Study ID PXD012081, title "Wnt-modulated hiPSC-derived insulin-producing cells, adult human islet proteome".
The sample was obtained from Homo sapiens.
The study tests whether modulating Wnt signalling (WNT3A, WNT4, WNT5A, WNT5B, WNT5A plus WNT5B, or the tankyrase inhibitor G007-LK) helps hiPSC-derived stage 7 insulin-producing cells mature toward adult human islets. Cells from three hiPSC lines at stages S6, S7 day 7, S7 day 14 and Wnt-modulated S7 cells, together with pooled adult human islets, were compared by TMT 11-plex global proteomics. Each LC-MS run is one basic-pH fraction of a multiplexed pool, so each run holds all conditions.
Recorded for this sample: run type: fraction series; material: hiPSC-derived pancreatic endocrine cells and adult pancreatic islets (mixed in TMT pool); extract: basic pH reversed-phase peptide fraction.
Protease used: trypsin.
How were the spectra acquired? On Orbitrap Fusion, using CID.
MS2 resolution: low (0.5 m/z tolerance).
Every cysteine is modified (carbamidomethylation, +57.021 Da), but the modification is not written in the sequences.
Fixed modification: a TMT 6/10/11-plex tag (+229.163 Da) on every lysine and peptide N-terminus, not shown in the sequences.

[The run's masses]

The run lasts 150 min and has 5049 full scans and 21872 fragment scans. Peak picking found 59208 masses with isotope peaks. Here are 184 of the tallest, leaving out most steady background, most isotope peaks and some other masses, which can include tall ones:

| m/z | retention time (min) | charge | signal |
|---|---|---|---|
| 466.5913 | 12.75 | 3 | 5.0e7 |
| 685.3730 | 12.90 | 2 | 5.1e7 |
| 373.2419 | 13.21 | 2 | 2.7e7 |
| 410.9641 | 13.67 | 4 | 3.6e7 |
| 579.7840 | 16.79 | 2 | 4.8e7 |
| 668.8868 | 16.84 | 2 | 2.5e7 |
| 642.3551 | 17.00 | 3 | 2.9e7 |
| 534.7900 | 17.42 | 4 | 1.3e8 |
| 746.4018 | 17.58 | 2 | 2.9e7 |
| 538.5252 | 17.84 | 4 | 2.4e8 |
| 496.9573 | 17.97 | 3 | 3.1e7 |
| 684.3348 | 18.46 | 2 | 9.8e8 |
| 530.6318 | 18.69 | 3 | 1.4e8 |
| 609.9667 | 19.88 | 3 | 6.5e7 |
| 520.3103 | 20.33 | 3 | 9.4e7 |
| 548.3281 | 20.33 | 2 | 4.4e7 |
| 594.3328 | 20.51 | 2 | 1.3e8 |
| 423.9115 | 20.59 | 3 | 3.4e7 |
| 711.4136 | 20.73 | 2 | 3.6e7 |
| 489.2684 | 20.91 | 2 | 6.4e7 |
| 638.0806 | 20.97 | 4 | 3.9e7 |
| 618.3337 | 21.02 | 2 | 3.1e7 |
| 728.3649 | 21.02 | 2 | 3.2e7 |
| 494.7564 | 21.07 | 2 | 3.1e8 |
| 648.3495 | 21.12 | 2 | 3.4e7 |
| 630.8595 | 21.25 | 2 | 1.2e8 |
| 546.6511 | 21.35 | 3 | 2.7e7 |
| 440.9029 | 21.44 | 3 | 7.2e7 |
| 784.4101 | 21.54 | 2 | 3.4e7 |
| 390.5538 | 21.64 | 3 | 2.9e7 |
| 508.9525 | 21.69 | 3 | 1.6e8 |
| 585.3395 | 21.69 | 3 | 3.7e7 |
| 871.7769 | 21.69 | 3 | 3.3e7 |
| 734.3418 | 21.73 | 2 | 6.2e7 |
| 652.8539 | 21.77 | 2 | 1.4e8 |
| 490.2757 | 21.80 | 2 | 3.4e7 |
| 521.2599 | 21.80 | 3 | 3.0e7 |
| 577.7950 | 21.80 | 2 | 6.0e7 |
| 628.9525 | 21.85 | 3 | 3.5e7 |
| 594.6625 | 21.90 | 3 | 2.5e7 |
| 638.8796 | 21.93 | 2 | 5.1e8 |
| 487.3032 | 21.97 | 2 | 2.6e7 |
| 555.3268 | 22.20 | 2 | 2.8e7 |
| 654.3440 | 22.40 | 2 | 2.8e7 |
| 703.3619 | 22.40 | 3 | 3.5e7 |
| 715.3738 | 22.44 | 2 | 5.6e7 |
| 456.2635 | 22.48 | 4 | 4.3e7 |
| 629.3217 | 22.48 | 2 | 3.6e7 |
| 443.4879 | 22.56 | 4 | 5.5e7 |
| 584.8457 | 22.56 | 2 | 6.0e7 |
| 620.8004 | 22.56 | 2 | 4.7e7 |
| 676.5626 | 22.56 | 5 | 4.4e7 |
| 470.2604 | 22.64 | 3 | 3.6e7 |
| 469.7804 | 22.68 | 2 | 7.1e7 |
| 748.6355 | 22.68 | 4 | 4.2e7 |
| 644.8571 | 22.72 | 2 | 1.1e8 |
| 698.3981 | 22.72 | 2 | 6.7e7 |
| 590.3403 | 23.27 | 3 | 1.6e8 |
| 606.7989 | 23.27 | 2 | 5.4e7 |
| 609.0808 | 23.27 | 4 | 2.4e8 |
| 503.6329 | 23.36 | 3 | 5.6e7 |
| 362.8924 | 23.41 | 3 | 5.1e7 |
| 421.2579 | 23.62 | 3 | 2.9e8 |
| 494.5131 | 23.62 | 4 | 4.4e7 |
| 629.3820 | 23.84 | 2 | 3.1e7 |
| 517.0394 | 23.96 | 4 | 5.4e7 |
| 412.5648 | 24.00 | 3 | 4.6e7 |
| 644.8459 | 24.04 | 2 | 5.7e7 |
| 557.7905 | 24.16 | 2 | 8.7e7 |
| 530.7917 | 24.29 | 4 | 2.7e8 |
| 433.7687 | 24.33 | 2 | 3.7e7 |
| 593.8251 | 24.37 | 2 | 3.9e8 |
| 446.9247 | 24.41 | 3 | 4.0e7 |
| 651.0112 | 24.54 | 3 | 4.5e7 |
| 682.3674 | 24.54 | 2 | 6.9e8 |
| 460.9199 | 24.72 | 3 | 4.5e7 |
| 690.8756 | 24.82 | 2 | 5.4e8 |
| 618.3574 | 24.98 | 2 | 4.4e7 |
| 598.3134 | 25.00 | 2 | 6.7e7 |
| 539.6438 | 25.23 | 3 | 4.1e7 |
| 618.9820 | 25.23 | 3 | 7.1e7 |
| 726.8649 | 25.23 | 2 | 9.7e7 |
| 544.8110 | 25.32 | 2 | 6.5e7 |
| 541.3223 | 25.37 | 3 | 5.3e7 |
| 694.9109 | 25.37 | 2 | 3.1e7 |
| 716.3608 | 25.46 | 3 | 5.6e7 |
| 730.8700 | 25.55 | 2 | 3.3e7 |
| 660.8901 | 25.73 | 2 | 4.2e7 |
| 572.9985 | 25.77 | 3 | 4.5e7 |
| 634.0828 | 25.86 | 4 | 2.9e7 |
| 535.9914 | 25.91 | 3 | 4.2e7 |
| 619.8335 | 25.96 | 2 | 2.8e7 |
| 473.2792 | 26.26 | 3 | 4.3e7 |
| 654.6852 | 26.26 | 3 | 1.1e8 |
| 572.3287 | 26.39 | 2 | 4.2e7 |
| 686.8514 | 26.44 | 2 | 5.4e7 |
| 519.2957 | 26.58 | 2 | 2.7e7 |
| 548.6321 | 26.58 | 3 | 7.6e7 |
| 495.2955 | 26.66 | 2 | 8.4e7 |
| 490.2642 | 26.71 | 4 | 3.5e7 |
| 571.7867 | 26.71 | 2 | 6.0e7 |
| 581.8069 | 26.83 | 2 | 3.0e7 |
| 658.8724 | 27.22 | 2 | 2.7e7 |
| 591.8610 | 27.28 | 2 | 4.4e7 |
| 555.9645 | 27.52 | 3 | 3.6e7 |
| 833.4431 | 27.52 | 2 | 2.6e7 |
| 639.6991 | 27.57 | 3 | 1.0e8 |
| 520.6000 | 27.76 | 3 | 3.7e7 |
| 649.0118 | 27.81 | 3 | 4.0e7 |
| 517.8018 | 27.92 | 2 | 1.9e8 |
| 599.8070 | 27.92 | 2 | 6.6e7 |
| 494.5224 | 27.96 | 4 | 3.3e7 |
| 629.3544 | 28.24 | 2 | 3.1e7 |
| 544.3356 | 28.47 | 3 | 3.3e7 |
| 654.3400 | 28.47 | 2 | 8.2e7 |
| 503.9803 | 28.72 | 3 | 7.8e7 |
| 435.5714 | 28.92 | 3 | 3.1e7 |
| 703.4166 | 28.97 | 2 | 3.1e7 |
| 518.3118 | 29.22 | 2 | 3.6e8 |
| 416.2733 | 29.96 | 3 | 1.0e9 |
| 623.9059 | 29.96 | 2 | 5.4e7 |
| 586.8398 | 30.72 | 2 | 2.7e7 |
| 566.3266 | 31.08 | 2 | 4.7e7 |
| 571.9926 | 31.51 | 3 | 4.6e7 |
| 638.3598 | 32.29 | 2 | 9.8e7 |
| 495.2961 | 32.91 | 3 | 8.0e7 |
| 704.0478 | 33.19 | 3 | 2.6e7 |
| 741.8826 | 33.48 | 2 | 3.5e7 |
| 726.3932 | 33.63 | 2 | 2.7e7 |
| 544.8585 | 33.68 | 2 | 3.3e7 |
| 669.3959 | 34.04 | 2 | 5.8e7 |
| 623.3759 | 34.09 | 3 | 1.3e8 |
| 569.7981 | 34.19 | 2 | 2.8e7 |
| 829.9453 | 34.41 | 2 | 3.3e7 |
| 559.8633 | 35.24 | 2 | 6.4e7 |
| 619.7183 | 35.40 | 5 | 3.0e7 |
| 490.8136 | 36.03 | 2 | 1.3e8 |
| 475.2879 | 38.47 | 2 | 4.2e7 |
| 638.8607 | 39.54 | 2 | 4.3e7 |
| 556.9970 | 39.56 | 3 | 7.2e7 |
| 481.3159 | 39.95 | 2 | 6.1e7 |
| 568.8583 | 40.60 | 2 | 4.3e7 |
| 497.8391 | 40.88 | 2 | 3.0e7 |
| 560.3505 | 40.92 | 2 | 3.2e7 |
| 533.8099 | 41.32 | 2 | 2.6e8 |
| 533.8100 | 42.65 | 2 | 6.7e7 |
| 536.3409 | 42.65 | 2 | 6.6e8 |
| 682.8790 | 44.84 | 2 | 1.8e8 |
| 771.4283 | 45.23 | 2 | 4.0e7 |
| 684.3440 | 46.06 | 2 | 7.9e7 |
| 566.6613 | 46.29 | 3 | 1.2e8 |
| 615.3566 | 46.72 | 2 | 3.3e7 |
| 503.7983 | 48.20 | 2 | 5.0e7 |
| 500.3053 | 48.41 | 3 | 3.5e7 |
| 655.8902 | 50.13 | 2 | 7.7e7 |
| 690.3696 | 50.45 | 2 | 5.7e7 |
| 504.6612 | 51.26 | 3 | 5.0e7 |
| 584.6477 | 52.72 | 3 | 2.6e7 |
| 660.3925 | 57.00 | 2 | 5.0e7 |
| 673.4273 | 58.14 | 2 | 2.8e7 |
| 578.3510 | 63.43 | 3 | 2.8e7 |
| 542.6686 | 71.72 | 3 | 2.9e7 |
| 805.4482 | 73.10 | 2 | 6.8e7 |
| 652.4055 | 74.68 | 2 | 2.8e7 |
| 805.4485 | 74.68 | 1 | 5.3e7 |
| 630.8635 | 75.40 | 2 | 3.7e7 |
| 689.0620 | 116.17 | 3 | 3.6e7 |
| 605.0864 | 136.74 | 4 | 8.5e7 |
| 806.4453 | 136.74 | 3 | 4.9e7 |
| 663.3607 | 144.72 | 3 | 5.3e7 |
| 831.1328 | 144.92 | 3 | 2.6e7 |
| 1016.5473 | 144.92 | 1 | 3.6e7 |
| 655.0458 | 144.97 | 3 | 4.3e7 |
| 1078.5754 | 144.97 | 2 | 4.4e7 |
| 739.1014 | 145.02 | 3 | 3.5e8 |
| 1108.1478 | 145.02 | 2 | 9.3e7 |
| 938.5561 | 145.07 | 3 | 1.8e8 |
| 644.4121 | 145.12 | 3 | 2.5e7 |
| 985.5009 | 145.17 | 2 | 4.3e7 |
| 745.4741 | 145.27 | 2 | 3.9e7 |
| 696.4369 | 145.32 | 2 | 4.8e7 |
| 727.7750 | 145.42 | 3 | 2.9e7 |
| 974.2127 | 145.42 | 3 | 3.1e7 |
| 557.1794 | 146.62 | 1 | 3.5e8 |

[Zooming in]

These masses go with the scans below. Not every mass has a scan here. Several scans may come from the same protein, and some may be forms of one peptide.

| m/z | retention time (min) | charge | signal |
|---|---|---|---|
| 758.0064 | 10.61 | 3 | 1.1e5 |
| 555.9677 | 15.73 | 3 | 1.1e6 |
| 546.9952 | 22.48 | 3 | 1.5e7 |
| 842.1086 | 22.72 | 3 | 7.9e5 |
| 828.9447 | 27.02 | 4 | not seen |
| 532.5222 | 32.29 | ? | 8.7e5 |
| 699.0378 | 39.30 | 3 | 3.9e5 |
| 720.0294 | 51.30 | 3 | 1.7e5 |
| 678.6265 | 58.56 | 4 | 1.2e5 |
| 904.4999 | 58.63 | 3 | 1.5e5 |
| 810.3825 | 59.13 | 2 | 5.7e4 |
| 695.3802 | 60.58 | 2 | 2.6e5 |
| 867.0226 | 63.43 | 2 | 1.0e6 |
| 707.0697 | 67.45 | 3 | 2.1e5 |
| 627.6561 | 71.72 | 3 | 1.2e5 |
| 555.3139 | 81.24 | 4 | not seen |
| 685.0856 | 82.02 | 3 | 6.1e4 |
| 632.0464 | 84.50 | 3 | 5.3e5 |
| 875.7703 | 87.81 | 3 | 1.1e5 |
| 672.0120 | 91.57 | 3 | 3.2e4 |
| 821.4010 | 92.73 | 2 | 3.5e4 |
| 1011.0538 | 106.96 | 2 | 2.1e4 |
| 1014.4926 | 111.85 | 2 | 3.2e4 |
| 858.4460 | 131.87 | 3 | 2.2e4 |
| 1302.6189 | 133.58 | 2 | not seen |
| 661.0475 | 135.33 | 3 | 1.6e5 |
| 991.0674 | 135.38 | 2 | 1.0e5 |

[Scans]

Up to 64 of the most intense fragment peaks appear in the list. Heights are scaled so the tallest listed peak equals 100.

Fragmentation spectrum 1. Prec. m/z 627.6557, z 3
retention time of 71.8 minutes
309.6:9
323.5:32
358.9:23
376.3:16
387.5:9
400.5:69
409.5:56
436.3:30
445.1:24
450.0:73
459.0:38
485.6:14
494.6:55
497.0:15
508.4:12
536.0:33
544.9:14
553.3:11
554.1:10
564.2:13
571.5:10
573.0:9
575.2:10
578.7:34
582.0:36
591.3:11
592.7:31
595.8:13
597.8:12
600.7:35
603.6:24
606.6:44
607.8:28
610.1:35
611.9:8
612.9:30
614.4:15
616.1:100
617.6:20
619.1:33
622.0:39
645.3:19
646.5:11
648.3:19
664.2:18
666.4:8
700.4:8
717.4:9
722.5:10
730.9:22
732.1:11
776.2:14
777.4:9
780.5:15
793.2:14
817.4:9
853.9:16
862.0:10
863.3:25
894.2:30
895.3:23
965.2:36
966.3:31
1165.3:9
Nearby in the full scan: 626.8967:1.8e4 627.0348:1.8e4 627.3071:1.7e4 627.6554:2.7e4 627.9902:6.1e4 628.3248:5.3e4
Peptide candidates:
#1 MFHATVATENEVFR	confident, 99%
Source protein: Gamma-interferon-inducible protein 16 (IFI16, Q16666)
Fragment annotation:
| m/z | ion |
|---|---|
| 323.5 | b3^2+ |
| 358.9 | b4^2+ |
| 409.5 | b5^2+ |
| 459.0 | b6^2+ or y12^3+ |
| 494.6 | b7^2+ |
| 508.4 | b2 |
| 536.0 | b8-H2O^2+ |
| 544.9 | b8^2+ |
| 619.1 | y11^2+ |
| 622.0 | parent-H2O^3+ |
| 645.3 | b3 |
| 664.2 | y5 |
| 666.4 | b10^2+ |
| 730.9 | b11^2+ |
| 780.5 | b12^2+ |
| 793.2 | y6 |
| 817.4 | b5 |
| 853.9 | b13^2+ |

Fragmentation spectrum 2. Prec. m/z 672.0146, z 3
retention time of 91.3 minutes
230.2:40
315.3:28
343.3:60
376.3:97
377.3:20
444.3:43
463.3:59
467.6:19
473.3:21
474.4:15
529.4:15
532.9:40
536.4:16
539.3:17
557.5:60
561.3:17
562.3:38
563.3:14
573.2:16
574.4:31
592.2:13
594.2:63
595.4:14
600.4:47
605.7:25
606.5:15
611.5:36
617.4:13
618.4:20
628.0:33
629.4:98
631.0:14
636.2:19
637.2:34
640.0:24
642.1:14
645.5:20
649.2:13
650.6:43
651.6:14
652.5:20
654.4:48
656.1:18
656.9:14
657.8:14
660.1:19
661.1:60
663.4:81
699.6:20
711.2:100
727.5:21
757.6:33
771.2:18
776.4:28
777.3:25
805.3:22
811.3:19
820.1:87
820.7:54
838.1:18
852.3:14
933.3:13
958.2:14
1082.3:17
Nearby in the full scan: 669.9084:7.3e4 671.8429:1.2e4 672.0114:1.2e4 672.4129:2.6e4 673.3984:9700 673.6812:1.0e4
Peptide candidates:
#1 EQLDN[Deamidated]QLDAYMSK	leaning, 65%
#2 EQLDNQ[Deamidated]LDAYMSK	doubtful, 25%
Source protein: Chromatin target of PRMT1 protein (CHTOP, Q9Y3Y2)
Fragment annotation under the best match:
| m/z | ion |
|---|---|
| 376.3 | y1 |
| 377.3 | y1 M+1 |
| 463.3 | y2 |
| 536.4 | b7^2+ |
| 594.2 | b8^2+ or y3 |
| 600.4 | b3 |
| 629.4 | b9^2+ |
| 650.6 | y9^2+ |
| 711.2 | b10^2+ |
| 757.6 | y4 |
| 776.4 | b11^2+ |
| 820.1 | b12^2+ |

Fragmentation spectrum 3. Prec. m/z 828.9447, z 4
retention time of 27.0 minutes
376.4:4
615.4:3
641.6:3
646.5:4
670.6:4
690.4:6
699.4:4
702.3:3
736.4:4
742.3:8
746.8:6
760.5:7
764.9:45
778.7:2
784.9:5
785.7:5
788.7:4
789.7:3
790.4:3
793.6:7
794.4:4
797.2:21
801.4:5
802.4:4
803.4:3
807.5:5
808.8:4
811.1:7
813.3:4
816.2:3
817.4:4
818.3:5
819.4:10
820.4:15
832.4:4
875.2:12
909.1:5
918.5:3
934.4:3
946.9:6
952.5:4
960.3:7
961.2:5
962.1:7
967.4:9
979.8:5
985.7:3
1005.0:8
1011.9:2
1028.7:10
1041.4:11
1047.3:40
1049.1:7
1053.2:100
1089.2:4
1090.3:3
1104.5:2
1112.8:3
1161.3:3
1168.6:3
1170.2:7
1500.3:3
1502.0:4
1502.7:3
Peptide candidates: no peptide assigned

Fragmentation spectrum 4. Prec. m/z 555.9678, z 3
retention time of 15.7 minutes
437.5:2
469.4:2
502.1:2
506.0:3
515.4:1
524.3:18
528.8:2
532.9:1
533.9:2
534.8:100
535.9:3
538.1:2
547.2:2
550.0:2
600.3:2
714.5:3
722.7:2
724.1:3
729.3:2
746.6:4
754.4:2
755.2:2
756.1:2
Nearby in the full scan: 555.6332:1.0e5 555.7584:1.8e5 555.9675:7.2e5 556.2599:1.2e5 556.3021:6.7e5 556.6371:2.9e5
Peptide candidates:
#1 IQEEM[Oxidation]EKER	fairly confident, 90%
Source protein: Unconventional myosin-VI (MYO6, Q9UM54)
Fragment annotation:
| m/z | ion |
|---|---|
| 550.0 | parent-H2O^3+ |
| 746.6 | b8^2+ |

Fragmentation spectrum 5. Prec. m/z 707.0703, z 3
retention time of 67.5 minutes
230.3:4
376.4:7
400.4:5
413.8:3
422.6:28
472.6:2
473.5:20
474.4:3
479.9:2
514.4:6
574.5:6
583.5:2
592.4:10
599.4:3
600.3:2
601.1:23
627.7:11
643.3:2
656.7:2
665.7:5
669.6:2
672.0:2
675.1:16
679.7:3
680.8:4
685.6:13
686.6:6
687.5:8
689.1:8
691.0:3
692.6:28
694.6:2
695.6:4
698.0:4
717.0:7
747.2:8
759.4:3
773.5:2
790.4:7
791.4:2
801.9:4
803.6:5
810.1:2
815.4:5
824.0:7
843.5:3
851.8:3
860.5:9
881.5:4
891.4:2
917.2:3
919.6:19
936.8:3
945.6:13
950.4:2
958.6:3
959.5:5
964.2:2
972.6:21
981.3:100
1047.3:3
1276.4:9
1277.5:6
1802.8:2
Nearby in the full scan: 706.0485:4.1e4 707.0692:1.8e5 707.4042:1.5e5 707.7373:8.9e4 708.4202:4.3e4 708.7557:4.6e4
Peptide candidates:
#1 GLNIYEQNDRLTPK	confident, 99%
Source protein: Moesin (MSN, P26038)
Fragment annotation:
| m/z | ion |
|---|---|
| 376.4 | y1 |
| 400.4 | b2 |
| 422.6 | y5^2+ |
| 473.5 | y2 |
| 474.4 | y2 M+1 |
| 479.9 | y6^2+ |
| 514.4 | b3 |
| 574.5 | y3 |
| 601.1 | y8^2+ |
| 665.7 | y9^2+ |
| 669.6 | y4-H2O |
| 687.5 | y4 |
| 717.0 | b10^2+ |
| 747.2 | y10^2+ |
| 803.6 | y11^2+ |
| 824.0 | b12^2+ |
| 860.5 | y12^2+ |
| 917.2 | y13^2+ |
| 919.6 | b6 |
| 958.6 | y6 |

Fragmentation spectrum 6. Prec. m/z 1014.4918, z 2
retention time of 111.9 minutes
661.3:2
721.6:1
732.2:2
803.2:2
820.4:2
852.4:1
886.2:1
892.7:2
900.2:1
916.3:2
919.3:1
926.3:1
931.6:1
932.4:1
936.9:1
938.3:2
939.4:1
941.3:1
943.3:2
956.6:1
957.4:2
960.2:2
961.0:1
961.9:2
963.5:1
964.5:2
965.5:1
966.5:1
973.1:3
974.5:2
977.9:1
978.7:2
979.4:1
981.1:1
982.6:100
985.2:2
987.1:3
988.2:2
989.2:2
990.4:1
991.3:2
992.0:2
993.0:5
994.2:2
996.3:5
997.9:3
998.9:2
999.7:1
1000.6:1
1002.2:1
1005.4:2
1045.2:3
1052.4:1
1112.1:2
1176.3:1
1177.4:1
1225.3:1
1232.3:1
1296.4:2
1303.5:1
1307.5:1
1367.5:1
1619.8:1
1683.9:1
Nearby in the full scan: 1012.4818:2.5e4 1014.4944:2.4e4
Peptide candidates:
#1 DTSGAAALEMMSQAM[Oxidation]IR	fairly confident, 85%
Source protein: RNA polymerase II-associated factor 1 homolog (PAF1, Q8N7H5)
Fragment annotation:
| m/z | ion |
|---|---|
| 803.2 | b7 |
| 1045.2 | b9 |

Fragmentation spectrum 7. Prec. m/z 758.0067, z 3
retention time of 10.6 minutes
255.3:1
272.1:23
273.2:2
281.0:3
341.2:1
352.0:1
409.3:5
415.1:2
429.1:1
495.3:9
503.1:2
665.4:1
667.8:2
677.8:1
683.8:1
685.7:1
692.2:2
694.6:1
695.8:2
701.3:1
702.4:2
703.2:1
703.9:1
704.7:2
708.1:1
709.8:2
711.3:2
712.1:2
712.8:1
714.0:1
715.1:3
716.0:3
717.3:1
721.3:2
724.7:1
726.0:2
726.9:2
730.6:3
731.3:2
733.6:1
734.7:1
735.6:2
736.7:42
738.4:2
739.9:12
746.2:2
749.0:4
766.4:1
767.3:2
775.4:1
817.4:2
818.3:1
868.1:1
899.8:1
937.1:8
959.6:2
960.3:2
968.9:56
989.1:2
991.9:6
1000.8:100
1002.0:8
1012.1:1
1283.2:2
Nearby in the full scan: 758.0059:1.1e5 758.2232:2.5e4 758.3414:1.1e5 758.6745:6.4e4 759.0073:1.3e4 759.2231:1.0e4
Peptide candidates:
#1 KDDGDSM[Oxidation]CGGPGM[Oxidation]SDPR	fairly confident, 90%
Source protein: CLIP-associating protein 2 (CLASP2, O75122)
Fragment annotation:
| m/z | ion |
|---|---|
| 272.1 | y2 |
| 409.3 | b3^2+ |
| 495.3 | b5^2+ |
| 739.9 | b10-H2O^2+ |
| 749.0 | b10^2+ |
| 991.9 | b15-H2O^2+ |
| 1000.8 | b15^2+ |
| 1283.2 | y12 |

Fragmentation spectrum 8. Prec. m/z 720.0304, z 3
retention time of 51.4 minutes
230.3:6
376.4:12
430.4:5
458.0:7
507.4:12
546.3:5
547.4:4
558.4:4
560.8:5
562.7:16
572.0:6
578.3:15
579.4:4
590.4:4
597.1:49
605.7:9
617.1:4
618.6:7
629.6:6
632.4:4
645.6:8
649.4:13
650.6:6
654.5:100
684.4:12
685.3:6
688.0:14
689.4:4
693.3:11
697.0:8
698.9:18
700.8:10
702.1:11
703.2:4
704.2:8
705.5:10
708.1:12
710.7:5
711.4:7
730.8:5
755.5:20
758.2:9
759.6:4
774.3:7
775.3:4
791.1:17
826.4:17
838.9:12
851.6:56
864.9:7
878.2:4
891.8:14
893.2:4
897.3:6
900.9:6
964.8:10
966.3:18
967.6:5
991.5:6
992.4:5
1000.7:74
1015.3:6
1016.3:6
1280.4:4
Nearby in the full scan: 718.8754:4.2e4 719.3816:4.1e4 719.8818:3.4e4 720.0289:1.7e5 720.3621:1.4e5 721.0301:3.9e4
Peptide candidates:
#1 AEQAERYDDMAAAMK	confident, 99%
Source protein: 14-3-3 protein beta/alpha (YWHAB, P31946) (or a close relative)
Fragment annotation:
| m/z | ion |
|---|---|
| 376.4 | y1 |
| 430.4 | b2 |
| 507.4 | y2 |
| 558.4 | b3 |
| 578.3 | y3 |
| 579.4 | y3 M+1 |
| 597.1 | b8^2+ |
| 632.4 | y4-NH3 |
| 649.4 | y4 |
| 654.5 | b9^2+ |
| 700.8 | y10^2+ |
| 755.5 | b11^2+ |
| 758.2 | b5 |
| 791.1 | b12^2+ |
| 826.4 | b13^2+ |
| 851.6 | y6 |
| 864.9 | y13^2+ |
| 891.8 | b14^2+ |
| 966.3 | y7 |

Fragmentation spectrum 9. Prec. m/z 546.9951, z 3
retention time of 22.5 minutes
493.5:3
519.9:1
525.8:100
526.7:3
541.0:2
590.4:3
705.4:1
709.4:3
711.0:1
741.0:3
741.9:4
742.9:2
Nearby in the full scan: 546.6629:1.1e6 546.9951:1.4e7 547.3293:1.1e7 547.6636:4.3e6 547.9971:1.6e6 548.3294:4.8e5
Peptide candidates:
#1 AKM[Oxidation]EDTLK	fairly confident, 90%
Source protein: Glycine--tRNA ligase (GARS1, P41250)
Fragment annotation:
| m/z | ion |
|---|---|
| 525.8 | b5^2+ |
| 590.4 | y3 |
| 705.4 | y4 |

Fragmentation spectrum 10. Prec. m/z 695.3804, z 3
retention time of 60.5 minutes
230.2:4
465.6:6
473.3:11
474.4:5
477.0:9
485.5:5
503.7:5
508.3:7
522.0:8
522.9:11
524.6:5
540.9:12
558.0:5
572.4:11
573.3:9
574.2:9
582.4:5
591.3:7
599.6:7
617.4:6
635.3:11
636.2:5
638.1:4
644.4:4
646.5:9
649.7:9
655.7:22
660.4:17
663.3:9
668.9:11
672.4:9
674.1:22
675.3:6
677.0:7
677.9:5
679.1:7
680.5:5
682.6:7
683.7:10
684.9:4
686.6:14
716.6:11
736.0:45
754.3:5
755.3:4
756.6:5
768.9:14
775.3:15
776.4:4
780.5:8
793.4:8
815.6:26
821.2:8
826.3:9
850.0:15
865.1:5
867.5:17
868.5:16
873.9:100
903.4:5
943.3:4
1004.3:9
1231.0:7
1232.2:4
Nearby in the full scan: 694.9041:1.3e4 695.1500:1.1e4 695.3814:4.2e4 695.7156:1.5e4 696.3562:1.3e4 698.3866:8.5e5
Peptide candidates:
#1 CNIVVHQTQPLYNIR	leaning, 80%
Source protein: Polycomb group RING finger protein 6 (PCGF6, Q9BYE7), if the peptide is right
Fragment annotation:
| m/z | ion |
|---|---|
| 477.0 | b6^2+ |
| 540.9 | b7^2+ |
| 582.4 | b8-H2O^2+ |
| 617.4 | b3 |
| 635.3 | y10^2+ |
| 646.5 | b9-H2O^2+ |
| 655.7 | b9^2+ |
| 660.4 | y5-H2O |
| 716.6 | b4 |
| 775.3 | y6 |
| 776.4 | y6 M+1 |
| 815.6 | b5 |

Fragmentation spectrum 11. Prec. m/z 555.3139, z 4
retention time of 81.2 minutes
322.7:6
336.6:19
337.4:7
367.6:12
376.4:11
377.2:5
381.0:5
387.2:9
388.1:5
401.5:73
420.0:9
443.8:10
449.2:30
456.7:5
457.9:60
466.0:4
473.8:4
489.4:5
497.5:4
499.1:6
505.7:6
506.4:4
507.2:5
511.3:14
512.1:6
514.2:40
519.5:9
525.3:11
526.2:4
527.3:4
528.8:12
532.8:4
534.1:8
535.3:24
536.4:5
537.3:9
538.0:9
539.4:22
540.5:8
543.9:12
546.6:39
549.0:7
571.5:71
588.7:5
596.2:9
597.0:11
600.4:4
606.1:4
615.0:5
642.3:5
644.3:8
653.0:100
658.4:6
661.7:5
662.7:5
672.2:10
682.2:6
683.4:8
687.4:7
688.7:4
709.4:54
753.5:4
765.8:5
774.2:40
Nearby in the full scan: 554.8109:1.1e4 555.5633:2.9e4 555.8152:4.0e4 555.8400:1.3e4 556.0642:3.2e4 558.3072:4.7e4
Peptide candidates:
#1 ASFHELYNMYKK	confident, 99%
Source protein: Unconventional myosin-VI (MYO6, Q9UM54)
Fragment annotation:
| m/z | ion |
|---|---|
| 336.6 | b4^2+ |
| 367.6 | y2^2+ |
| 376.4 | y1 |
| 401.5 | b5^2+ |
| 457.9 | b6^2+ |
| 514.2 | y4^2+ |
| 535.3 | b3 |
| 536.4 | b3 M+1 |
| 539.4 | b7^2+ |
| 571.5 | y5^2+ |
| 596.2 | b8^2+ |
| 653.0 | y6^2+ |
| 672.2 | b4 |
| 709.4 | y7^2+ |
| 774.2 | y8^2+ |

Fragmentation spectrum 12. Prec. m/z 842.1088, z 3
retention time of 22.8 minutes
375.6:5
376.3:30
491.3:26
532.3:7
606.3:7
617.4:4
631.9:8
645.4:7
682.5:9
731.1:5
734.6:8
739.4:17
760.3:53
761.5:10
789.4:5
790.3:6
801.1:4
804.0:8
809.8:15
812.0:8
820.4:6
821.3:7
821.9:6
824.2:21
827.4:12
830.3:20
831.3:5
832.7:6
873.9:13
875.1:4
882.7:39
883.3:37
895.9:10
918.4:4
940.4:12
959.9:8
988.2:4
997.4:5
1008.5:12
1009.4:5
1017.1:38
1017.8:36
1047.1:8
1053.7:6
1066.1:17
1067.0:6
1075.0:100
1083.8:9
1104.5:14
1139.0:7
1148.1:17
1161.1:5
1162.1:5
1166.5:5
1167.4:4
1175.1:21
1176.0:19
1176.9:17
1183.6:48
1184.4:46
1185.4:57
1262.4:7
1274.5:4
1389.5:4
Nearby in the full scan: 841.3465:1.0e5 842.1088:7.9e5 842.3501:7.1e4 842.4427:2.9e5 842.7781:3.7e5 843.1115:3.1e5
Peptide candidates:
#1 STNLDASENTGNKQDDK	confident, 99%
Source protein: Protein ELYS (AHCTF1, Q8WYP5)
Fragment annotation:
| m/z | ion |
|---|---|
| 376.3 | y1 |
| 491.3 | y2 |
| 532.3 | b3 |
| 606.3 | y3 |
| 617.4 | a4 |
| 631.9 | b10^2+ or y7^2+ |
| 645.4 | b4 |
| 682.5 | y8^2+ |
| 734.6 | y4 |
| 739.4 | y9^2+ |
| 760.3 | b5 |
| 761.5 | b5 M+1 |
| 804.0 | y10^2+ |
| 882.7 | y12^2+ |
| 895.9 | b13^2+ |
| 918.4 | b7 |
| 940.4 | y13^2+ |
| 959.9 | b14^2+ |
| 988.2 | y14-H2O^2+ |
| 997.4 | y14^2+ |
| 1008.5 | b15-H2O^2+ |
| 1017.8 | b15^2+ |
| 1066.1 | b16-H2O^2+ |
| 1075.0 | b16^2+ |
| 1104.5 | y16^2+ |

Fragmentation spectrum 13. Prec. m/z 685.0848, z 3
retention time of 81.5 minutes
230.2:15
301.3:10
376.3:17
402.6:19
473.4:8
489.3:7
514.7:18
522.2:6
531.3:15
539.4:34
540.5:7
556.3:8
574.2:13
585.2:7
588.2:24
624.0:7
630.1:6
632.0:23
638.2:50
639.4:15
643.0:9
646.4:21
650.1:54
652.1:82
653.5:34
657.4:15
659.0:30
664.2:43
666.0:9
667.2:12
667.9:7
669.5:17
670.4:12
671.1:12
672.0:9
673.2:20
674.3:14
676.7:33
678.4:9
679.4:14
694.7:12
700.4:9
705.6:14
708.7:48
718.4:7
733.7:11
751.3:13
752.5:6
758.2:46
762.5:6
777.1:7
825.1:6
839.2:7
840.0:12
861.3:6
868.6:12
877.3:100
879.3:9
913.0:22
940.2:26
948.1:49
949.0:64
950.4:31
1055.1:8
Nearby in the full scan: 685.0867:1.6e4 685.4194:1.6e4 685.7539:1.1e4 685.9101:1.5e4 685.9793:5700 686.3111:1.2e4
Peptide candidates:
#1 APNKGTFQIVYK	confident, 99%
Source protein: THUMP domain-containing protein 1 (THUMPD1, Q9NXG2)
Fragment annotation:
| m/z | ion |
|---|---|
| 301.3 | b1 |
| 376.3 | y1 |
| 514.7 | b6^2+ or y9^3+ |
| 522.2 | y2-NH3 |
| 539.4 | y2 |
| 540.5 | y2 M+1 |
| 585.2 | y11^3+ |
| 588.2 | b7^2+ |
| 638.2 | y3 |
| 639.4 | y3 M+1 |
| 643.0 | b8-H2O^2+ |
| 652.1 | b8^2+ |
| 679.4 | parent-H2O^3+ |
| 708.7 | b9^2+ |
| 751.3 | y4 |
| 752.5 | y4 M+1 |
| 758.2 | b10^2+ |
| 762.5 | y9-H2O^2+ |
| 877.3 | y11^2+ |

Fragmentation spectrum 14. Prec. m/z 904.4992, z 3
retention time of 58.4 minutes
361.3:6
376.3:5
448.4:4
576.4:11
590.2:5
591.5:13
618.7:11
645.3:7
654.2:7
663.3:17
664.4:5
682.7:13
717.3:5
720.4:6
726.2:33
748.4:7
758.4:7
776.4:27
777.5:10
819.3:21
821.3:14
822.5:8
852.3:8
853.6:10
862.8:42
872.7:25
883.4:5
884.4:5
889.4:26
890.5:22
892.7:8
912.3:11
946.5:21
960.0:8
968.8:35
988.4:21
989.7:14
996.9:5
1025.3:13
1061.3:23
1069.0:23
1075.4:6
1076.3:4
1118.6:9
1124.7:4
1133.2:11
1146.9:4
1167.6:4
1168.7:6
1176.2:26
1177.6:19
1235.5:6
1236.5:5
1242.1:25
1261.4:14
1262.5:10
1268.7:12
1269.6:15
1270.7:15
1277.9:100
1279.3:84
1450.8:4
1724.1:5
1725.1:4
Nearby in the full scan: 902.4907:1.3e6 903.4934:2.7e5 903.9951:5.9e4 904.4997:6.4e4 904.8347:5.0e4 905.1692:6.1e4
Peptide candidates:
#1 MSQSIIVSGESGAGKTENTK	confident, 99%
Source protein: Unconventional myosin-VI (MYO6, Q9UM54)
Fragment annotation:
| m/z | ion |
|---|---|
| 376.3 | y1 |
| 576.4 | b3 |
| 591.5 | y3 |
| 663.3 | b4 |
| 664.4 | b4 M+1 |
| 682.7 | y9^2+ |
| 720.4 | y4 |
| 726.2 | y10^2+ |
| 748.4 | a5 |
| 776.4 | b5 |
| 777.5 | b5 M+1 |
| 819.3 | y12^2+ |
| 821.3 | y5 |
| 822.5 | y5 M+1 |
| 853.6 | y13-H2O^2+ |
| 862.8 | y13^2+ |
| 889.4 | b6 |
| 912.3 | y14^2+ |
| 946.5 | b15^2+ |
| 968.8 | y15^2+ |
| 988.4 | b7 |
| 996.9 | b16^2+ |
| 1025.3 | y16^2+ |
| 1061.3 | b17^2+ |
| 1069.0 | y17^2+ |
| 1075.4 | b8 |
| 1076.3 | b8 M+1 |
| 1168.7 | b19^2+ |
| 1176.2 | y19^2+ |
| 1235.5 | y7 |
| 1236.5 | y7 M+1 |
| 1261.4 | b10 |
| 1262.5 | b10 M+1 |
| 1450.8 | y10 |
| 1724.1 | y13 |
| 1725.1 | y13 M+1 |

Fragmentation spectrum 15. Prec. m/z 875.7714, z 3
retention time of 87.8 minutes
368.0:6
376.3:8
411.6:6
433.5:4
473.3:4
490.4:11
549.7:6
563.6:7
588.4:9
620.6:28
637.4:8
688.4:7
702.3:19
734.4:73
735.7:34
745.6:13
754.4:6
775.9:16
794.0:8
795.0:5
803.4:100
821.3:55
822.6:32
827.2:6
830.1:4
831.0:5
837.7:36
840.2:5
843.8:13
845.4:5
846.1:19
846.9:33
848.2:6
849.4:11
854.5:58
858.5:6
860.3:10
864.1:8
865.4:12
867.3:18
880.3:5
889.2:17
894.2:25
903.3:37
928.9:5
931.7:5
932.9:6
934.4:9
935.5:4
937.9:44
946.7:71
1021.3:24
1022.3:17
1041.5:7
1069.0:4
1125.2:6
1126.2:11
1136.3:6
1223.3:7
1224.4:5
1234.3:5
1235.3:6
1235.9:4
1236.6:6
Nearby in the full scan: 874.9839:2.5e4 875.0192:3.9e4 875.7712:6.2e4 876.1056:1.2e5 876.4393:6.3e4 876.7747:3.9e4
Peptide candidates:
#1 SRDYNPYNYSDSISPFNK	confident, 99%
Source protein: CLIP-associating protein 2 (CLASP2, O75122)
Fragment annotation:
| m/z | ion |
|---|---|
| 490.4 | y2 |
| 588.4 | b3 |
| 620.6 | b8^2+ |
| 637.4 | y3 |
| 734.4 | y4 |
| 745.6 | b10^2+ |
| 794.0 | b11-H2O^2+ |
| 821.3 | y5 |
| 846.1 | b12^2+ |
| 865.4 | b5 |
| 894.2 | b13-H2O^2+ or b13-NH3^2+ |
| 903.3 | b13^2+ |
| 934.4 | y6 |
| 935.5 | y6 M+1 |
| 937.9 | y14^2+ |
| 946.7 | b14^2+ |
| 1021.3 | y7 |
| 1022.3 | y7 M+1 |

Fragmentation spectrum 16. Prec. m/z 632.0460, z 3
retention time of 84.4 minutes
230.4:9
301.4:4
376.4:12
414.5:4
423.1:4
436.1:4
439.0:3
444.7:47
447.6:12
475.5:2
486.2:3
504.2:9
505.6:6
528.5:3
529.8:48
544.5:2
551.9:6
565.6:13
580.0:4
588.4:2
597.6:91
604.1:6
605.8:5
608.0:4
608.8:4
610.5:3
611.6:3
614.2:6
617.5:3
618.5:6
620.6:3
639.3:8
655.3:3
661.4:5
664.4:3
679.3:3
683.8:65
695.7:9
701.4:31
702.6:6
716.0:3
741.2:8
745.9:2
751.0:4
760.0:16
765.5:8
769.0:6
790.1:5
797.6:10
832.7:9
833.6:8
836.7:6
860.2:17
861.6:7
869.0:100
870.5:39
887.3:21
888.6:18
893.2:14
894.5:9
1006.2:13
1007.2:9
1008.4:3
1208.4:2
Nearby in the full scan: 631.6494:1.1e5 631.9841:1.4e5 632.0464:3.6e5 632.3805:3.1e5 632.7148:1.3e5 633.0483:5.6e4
Peptide candidates:
#1 ALDGDKAFLEK	confident, 99%
Source protein: Sulfhydryl oxidase 2 (QSOX2, Q6ZRP7)
Fragment annotation:
| m/z | ion |
|---|---|
| 301.4 | b1 |
| 376.4 | y1 |
| 529.8 | b6^2+ |
| 565.6 | b7^2+ |
| 597.6 | y6^2+ |
| 618.5 | y3 |
| 683.8 | y8^2+ |
| 695.7 | b9^2+ |
| 701.4 | b5 |
| 741.2 | y9^2+ |
| 760.0 | b10^2+ |
| 765.5 | y4 |
| 797.6 | y10^2+ |
| 836.7 | y5 |

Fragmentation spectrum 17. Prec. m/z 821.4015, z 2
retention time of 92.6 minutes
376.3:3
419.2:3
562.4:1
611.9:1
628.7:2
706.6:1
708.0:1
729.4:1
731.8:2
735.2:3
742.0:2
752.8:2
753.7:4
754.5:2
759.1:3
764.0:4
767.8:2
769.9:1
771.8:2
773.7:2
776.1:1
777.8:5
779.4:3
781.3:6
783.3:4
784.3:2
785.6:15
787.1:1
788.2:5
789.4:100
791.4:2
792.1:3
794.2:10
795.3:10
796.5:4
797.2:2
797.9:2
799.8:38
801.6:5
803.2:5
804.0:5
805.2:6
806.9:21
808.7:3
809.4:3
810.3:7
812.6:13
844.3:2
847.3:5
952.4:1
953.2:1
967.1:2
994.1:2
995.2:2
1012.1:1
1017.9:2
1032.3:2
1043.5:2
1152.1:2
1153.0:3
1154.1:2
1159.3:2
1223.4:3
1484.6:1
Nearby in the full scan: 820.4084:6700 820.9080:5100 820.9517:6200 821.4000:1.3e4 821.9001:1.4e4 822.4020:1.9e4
Peptide candidates:
#1 AM[Oxidation]NLGDFNDIMR	fairly confident, 90%
Source protein: Trinucleotide repeat-containing gene 6B protein (TNRC6B, Q9UPQ9)
Fragment annotation:
| m/z | ion |
|---|---|
| 419.2 | y3 |
| 795.3 | y6 |
| 812.6 | parent-H2O^2+ |
| 847.3 | b6 |
| 1223.4 | b9 |

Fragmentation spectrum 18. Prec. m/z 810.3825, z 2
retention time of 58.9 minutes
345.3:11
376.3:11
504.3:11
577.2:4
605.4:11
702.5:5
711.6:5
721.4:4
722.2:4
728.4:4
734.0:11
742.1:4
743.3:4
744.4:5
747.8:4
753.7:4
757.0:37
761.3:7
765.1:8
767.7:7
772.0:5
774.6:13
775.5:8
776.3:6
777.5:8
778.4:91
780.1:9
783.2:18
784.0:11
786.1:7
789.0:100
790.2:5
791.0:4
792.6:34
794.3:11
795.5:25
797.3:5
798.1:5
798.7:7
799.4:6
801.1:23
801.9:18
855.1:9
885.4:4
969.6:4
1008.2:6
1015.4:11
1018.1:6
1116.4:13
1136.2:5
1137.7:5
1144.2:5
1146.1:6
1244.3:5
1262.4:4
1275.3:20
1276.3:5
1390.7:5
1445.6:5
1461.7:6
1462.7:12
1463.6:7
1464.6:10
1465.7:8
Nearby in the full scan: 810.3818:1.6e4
Peptide candidates:
#1 DMESYYQEIGR	fairly confident, 90%
Source protein: Bifunctional 3'-5' exonuclease/ATP-dependent helicase WRN (WRN, Q14191)
Fragment annotation:
| m/z | ion |
|---|---|
| 345.3 | y3 or b1 |
| 577.2 | a3 |
| 605.4 | b3 |
| 801.1 | parent-H2O^2+ |
| 855.1 | b5 |
| 1015.4 | y8 |
| 1018.1 | b6 |
| 1275.3 | y10 or b8 |
| 1445.6 | b10 |

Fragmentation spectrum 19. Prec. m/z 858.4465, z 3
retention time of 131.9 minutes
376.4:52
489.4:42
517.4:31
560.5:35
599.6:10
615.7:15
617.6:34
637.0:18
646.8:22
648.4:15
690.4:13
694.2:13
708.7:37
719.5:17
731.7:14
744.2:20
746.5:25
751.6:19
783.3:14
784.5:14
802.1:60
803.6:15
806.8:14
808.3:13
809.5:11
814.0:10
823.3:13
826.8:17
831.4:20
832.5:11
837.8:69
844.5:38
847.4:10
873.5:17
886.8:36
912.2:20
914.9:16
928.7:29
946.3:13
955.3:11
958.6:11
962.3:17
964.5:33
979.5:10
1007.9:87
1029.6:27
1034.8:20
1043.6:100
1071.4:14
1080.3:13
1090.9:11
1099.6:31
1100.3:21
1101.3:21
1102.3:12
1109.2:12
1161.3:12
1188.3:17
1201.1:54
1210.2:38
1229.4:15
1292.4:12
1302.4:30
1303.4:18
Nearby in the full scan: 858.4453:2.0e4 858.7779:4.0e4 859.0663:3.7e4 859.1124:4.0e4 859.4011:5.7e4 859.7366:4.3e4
Peptide candidates:
#1 M[Oxidation]VDCGPPVQWADVAGQGALK	confident, 99%
Source protein: Fidgetin-like protein 2 (FIGNL2, A6NMB9)
Fragment annotation:
| m/z | ion |
|---|---|
| 376.4 | y1 |
| 489.4 | y2 |
| 560.5 | y3 |
| 617.6 | y4 |
| 708.7 | b10^2+ |
| 744.2 | b11^2+ |
| 751.6 | b4 |
| 808.3 | b5 |
| 873.5 | y7 |
| 886.8 | b14^2+ |
| 912.2 | y16^2+ |
| 914.9 | b15^2+ |
| 1007.9 | b17^2+ |

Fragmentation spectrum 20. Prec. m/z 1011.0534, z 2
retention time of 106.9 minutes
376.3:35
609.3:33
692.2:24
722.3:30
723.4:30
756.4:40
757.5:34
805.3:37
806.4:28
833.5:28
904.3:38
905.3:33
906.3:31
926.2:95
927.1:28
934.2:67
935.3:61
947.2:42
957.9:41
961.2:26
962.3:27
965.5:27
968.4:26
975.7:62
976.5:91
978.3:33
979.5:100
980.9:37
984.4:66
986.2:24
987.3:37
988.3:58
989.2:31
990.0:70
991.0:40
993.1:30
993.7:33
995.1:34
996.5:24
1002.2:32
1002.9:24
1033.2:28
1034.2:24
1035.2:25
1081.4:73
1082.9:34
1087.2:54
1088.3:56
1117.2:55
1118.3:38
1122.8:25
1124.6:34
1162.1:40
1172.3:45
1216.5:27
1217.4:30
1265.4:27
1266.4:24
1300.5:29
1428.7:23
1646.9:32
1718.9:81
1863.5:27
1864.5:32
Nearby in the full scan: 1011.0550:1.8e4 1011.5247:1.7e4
Peptide candidates:
#1 EEAVVMVEVNQSTK	tentative, 60%
#2 CSQSLVECAGPLLK as its M+1 isotope	doubtful, 5%
Source protein: Contactin-associated protein-like 3 (CNTNAP3, Q9BZ76), if the peptide is right
Fragment annotation under the best match:
| m/z | ion |
|---|---|
| 376.3 | y1 |
| 692.2 | y4 |
| 1002.2 | parent-H2O^2+ |
| 1002.9 | parent-NH3^2+ |

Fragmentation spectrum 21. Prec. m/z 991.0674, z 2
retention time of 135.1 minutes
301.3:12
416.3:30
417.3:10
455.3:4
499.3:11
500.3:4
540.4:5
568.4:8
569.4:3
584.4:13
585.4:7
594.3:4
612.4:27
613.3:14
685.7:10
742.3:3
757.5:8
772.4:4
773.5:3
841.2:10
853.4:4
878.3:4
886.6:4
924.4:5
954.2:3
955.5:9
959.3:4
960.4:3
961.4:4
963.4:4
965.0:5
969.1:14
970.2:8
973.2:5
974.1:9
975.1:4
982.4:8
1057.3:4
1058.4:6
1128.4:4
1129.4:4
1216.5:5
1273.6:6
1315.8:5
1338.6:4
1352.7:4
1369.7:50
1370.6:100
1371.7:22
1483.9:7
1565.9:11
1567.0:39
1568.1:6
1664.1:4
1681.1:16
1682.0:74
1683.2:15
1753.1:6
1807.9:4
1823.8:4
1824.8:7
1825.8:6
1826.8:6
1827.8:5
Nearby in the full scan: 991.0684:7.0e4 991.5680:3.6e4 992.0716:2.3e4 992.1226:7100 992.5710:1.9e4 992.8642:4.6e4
Peptide candidates:
#1 APTLPGSAATLQLDGLAR	fairly confident, 90%
Source protein: Mediator of RNA polymerase II transcription subunit 16 (MED16, Q9Y2X0)
Fragment annotation:
| m/z | ion |
|---|---|
| 301.3 | b1 |
| 416.3 | y4 |
| 417.3 | y4 M+1 |
| 499.3 | b3 |
| 500.3 | b3 M+1 |
| 584.4 | a4 |
| 594.3 | b4-H2O |
| 612.4 | b4 |
| 613.3 | b4 M+1 |
| 685.7 | y14^2+ |
| 772.4 | y7 |
| 841.2 | y17^2+ |
| 982.4 | parent-H2O^2+ |
| 1369.7 | y14 |
| 1565.9 | b14 |
| 1567.0 | y16-NH3 |
| 1568.1 | y16-NH3 M+1 |
| 1664.1 | y17-NH3 |
| 1681.1 | y17 |

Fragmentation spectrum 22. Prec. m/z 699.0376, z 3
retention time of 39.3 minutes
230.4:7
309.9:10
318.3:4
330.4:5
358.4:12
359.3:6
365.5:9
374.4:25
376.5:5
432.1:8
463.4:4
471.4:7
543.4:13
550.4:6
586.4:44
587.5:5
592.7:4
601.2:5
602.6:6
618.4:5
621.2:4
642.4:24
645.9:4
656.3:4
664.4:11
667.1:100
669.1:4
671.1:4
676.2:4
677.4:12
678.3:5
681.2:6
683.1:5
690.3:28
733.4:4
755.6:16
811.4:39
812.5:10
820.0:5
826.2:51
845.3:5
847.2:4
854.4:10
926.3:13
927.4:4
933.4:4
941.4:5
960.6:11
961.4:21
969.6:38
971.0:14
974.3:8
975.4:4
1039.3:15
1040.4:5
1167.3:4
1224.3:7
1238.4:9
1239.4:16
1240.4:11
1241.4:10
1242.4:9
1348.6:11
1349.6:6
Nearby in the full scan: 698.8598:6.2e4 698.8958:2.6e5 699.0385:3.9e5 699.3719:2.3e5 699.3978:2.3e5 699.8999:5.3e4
Peptide candidates:
#1 GQQVIVSYEDESSLRR	confident, 99%
Source protein: PI-PLC X domain-containing protein 1 (PLCXD1, Q9NUJ7)
Fragment annotation:
| m/z | ion |
|---|---|
| 309.9 | y5^2+ |
| 374.4 | y6^2+ |
| 543.4 | b3 |
| 601.2 | y5-NH3 |
| 618.4 | y5 |
| 642.4 | b4 |
| 671.1 | y11^2+ |
| 755.6 | b5 |
| 826.2 | b13^2+ |
| 854.4 | b6 |
| 941.4 | b7 |
| 961.4 | b15^2+ |
| 1348.6 | b10 |
| 1349.6 | b10 M+1 |

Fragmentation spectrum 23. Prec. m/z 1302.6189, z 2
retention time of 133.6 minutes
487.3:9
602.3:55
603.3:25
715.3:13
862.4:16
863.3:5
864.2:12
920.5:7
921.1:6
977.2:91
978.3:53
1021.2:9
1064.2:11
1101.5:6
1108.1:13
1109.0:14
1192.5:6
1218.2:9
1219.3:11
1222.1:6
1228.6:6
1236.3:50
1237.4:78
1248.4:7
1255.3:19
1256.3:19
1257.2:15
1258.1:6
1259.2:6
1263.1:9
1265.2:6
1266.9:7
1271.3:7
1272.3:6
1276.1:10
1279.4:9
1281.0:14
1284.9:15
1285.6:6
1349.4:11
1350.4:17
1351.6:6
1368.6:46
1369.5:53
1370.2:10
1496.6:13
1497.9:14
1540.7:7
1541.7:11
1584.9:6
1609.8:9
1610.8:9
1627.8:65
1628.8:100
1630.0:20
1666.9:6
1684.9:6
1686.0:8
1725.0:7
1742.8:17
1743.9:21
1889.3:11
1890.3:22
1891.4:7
Peptide candidates:
#1 GEADLFDSGDIFSTGTGSQSVER	confident, 99%
Source protein: WASH complex subunit 2A (WASHC2A, Q641Q2) (or a close relative)
Fragment annotation:
| m/z | ion |
|---|---|
| 487.3 | b3 |
| 602.3 | b4 |
| 603.3 | b4 M+1 |
| 715.3 | b5 |
| 862.4 | b6 |
| 920.5 | y9 |
| 977.2 | b7 |
| 978.3 | b7 M+1 |
| 1021.2 | y10 |
| 1064.2 | b8 |
| 1236.3 | b10 |
| 1255.3 | y12 |
| 1349.4 | b11 |
| 1368.6 | y13 |
| 1496.6 | b12 |
| 1540.7 | y15 |
| 1609.8 | y16-H2O |
| 1610.8 | y16-H2O M+1 |
| 1627.8 | y16 |
| 1666.9 | b14-H2O |
| 1684.9 | b14 |
| 1742.8 | y17 |
| 1743.9 | y17 M+1 |

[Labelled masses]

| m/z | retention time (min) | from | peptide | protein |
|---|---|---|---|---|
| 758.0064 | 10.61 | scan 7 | KDDGDSM[Oxidation]CGGPGM[Oxidation]SDPR | CLASP2 |
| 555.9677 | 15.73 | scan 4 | IQEEM[Oxidation]EKER | MYO6 |
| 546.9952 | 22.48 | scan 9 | AKM[Oxidation]EDTLK | GARS1 |
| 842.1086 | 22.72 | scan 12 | STNLDASENTGNKQDDK | AHCTF1 |
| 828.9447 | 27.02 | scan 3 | unassigned | - |
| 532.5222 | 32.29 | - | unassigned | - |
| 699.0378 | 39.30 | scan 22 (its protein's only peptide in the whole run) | GQQVIVSYEDESSLRR | PLCXD1 (rests on one peptide) |
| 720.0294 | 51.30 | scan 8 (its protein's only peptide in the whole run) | AEQAERYDDMAAAMK | YWHAB (or a close relative) (rests on one peptide) |
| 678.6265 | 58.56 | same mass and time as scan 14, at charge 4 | MSQSIIVSGESGAGKTENTK | MYO6 |
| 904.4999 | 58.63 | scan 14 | MSQSIIVSGESGAGKTENTK | MYO6 |
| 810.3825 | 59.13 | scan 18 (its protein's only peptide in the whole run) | DMESYYQEIGR | WRN (rests on one peptide) |
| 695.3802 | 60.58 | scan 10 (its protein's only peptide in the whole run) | CNIVVHQTQPLYNIR (uncertain) | PCGF6, if the peptide is right (rests on one peptide) |
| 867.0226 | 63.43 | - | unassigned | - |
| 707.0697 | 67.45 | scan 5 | GLNIYEQNDRLTPK | MSN |
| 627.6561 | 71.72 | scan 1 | MFHATVATENEVFR | IFI16 |
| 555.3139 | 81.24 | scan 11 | ASFHELYNMYKK | MYO6 |
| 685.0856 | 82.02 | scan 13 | APNKGTFQIVYK | THUMPD1 |
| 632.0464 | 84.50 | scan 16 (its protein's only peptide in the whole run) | ALDGDKAFLEK | QSOX2 (rests on one peptide) |
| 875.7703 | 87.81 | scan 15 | SRDYNPYNYSDSISPFNK | CLASP2 |
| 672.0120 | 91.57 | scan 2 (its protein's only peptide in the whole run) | EQLDN[Deamidated]QLDAYMSK (site uncertain) | CHTOP (rests on one peptide) |
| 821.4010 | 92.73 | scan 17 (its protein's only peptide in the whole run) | AM[Oxidation]NLGDFNDIMR | TNRC6B (rests on one peptide) |
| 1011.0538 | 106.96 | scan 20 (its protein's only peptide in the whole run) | EEAVVMVEVNQSTK (uncertain) | CNTNAP3, if the peptide is right (rests on one peptide) |
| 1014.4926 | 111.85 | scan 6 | DTSGAAALEMMSQAM[Oxidation]IR | PAF1 |
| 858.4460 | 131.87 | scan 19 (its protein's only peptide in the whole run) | M[Oxidation]VDCGPPVQWADVAGQGALK | FIGNL2 (rests on one peptide) |
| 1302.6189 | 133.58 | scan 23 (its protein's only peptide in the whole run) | GEADLFDSGDIFSTGTGSQSVER | WASHC2A (or a close relative) (rests on one peptide) |
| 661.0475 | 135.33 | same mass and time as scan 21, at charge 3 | APTLPGSAATLQLDGLAR | MED16 |
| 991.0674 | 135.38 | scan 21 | APTLPGSAATLQLDGLAR | MED16 |

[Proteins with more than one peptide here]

- Scans 4, 11 and 14: 3 peptides of Unconventional myosin-VI (MYO6, Q9UM54). These scans cover residues 143-162, 709-720 and 929-937 of its 1294 residues.
- Scans 7 and 15: 2 peptides of CLIP-associating protein 2 (CLASP2, O75122). These scans cover residues 969-985 and 1016-1033 of its 1294 residues.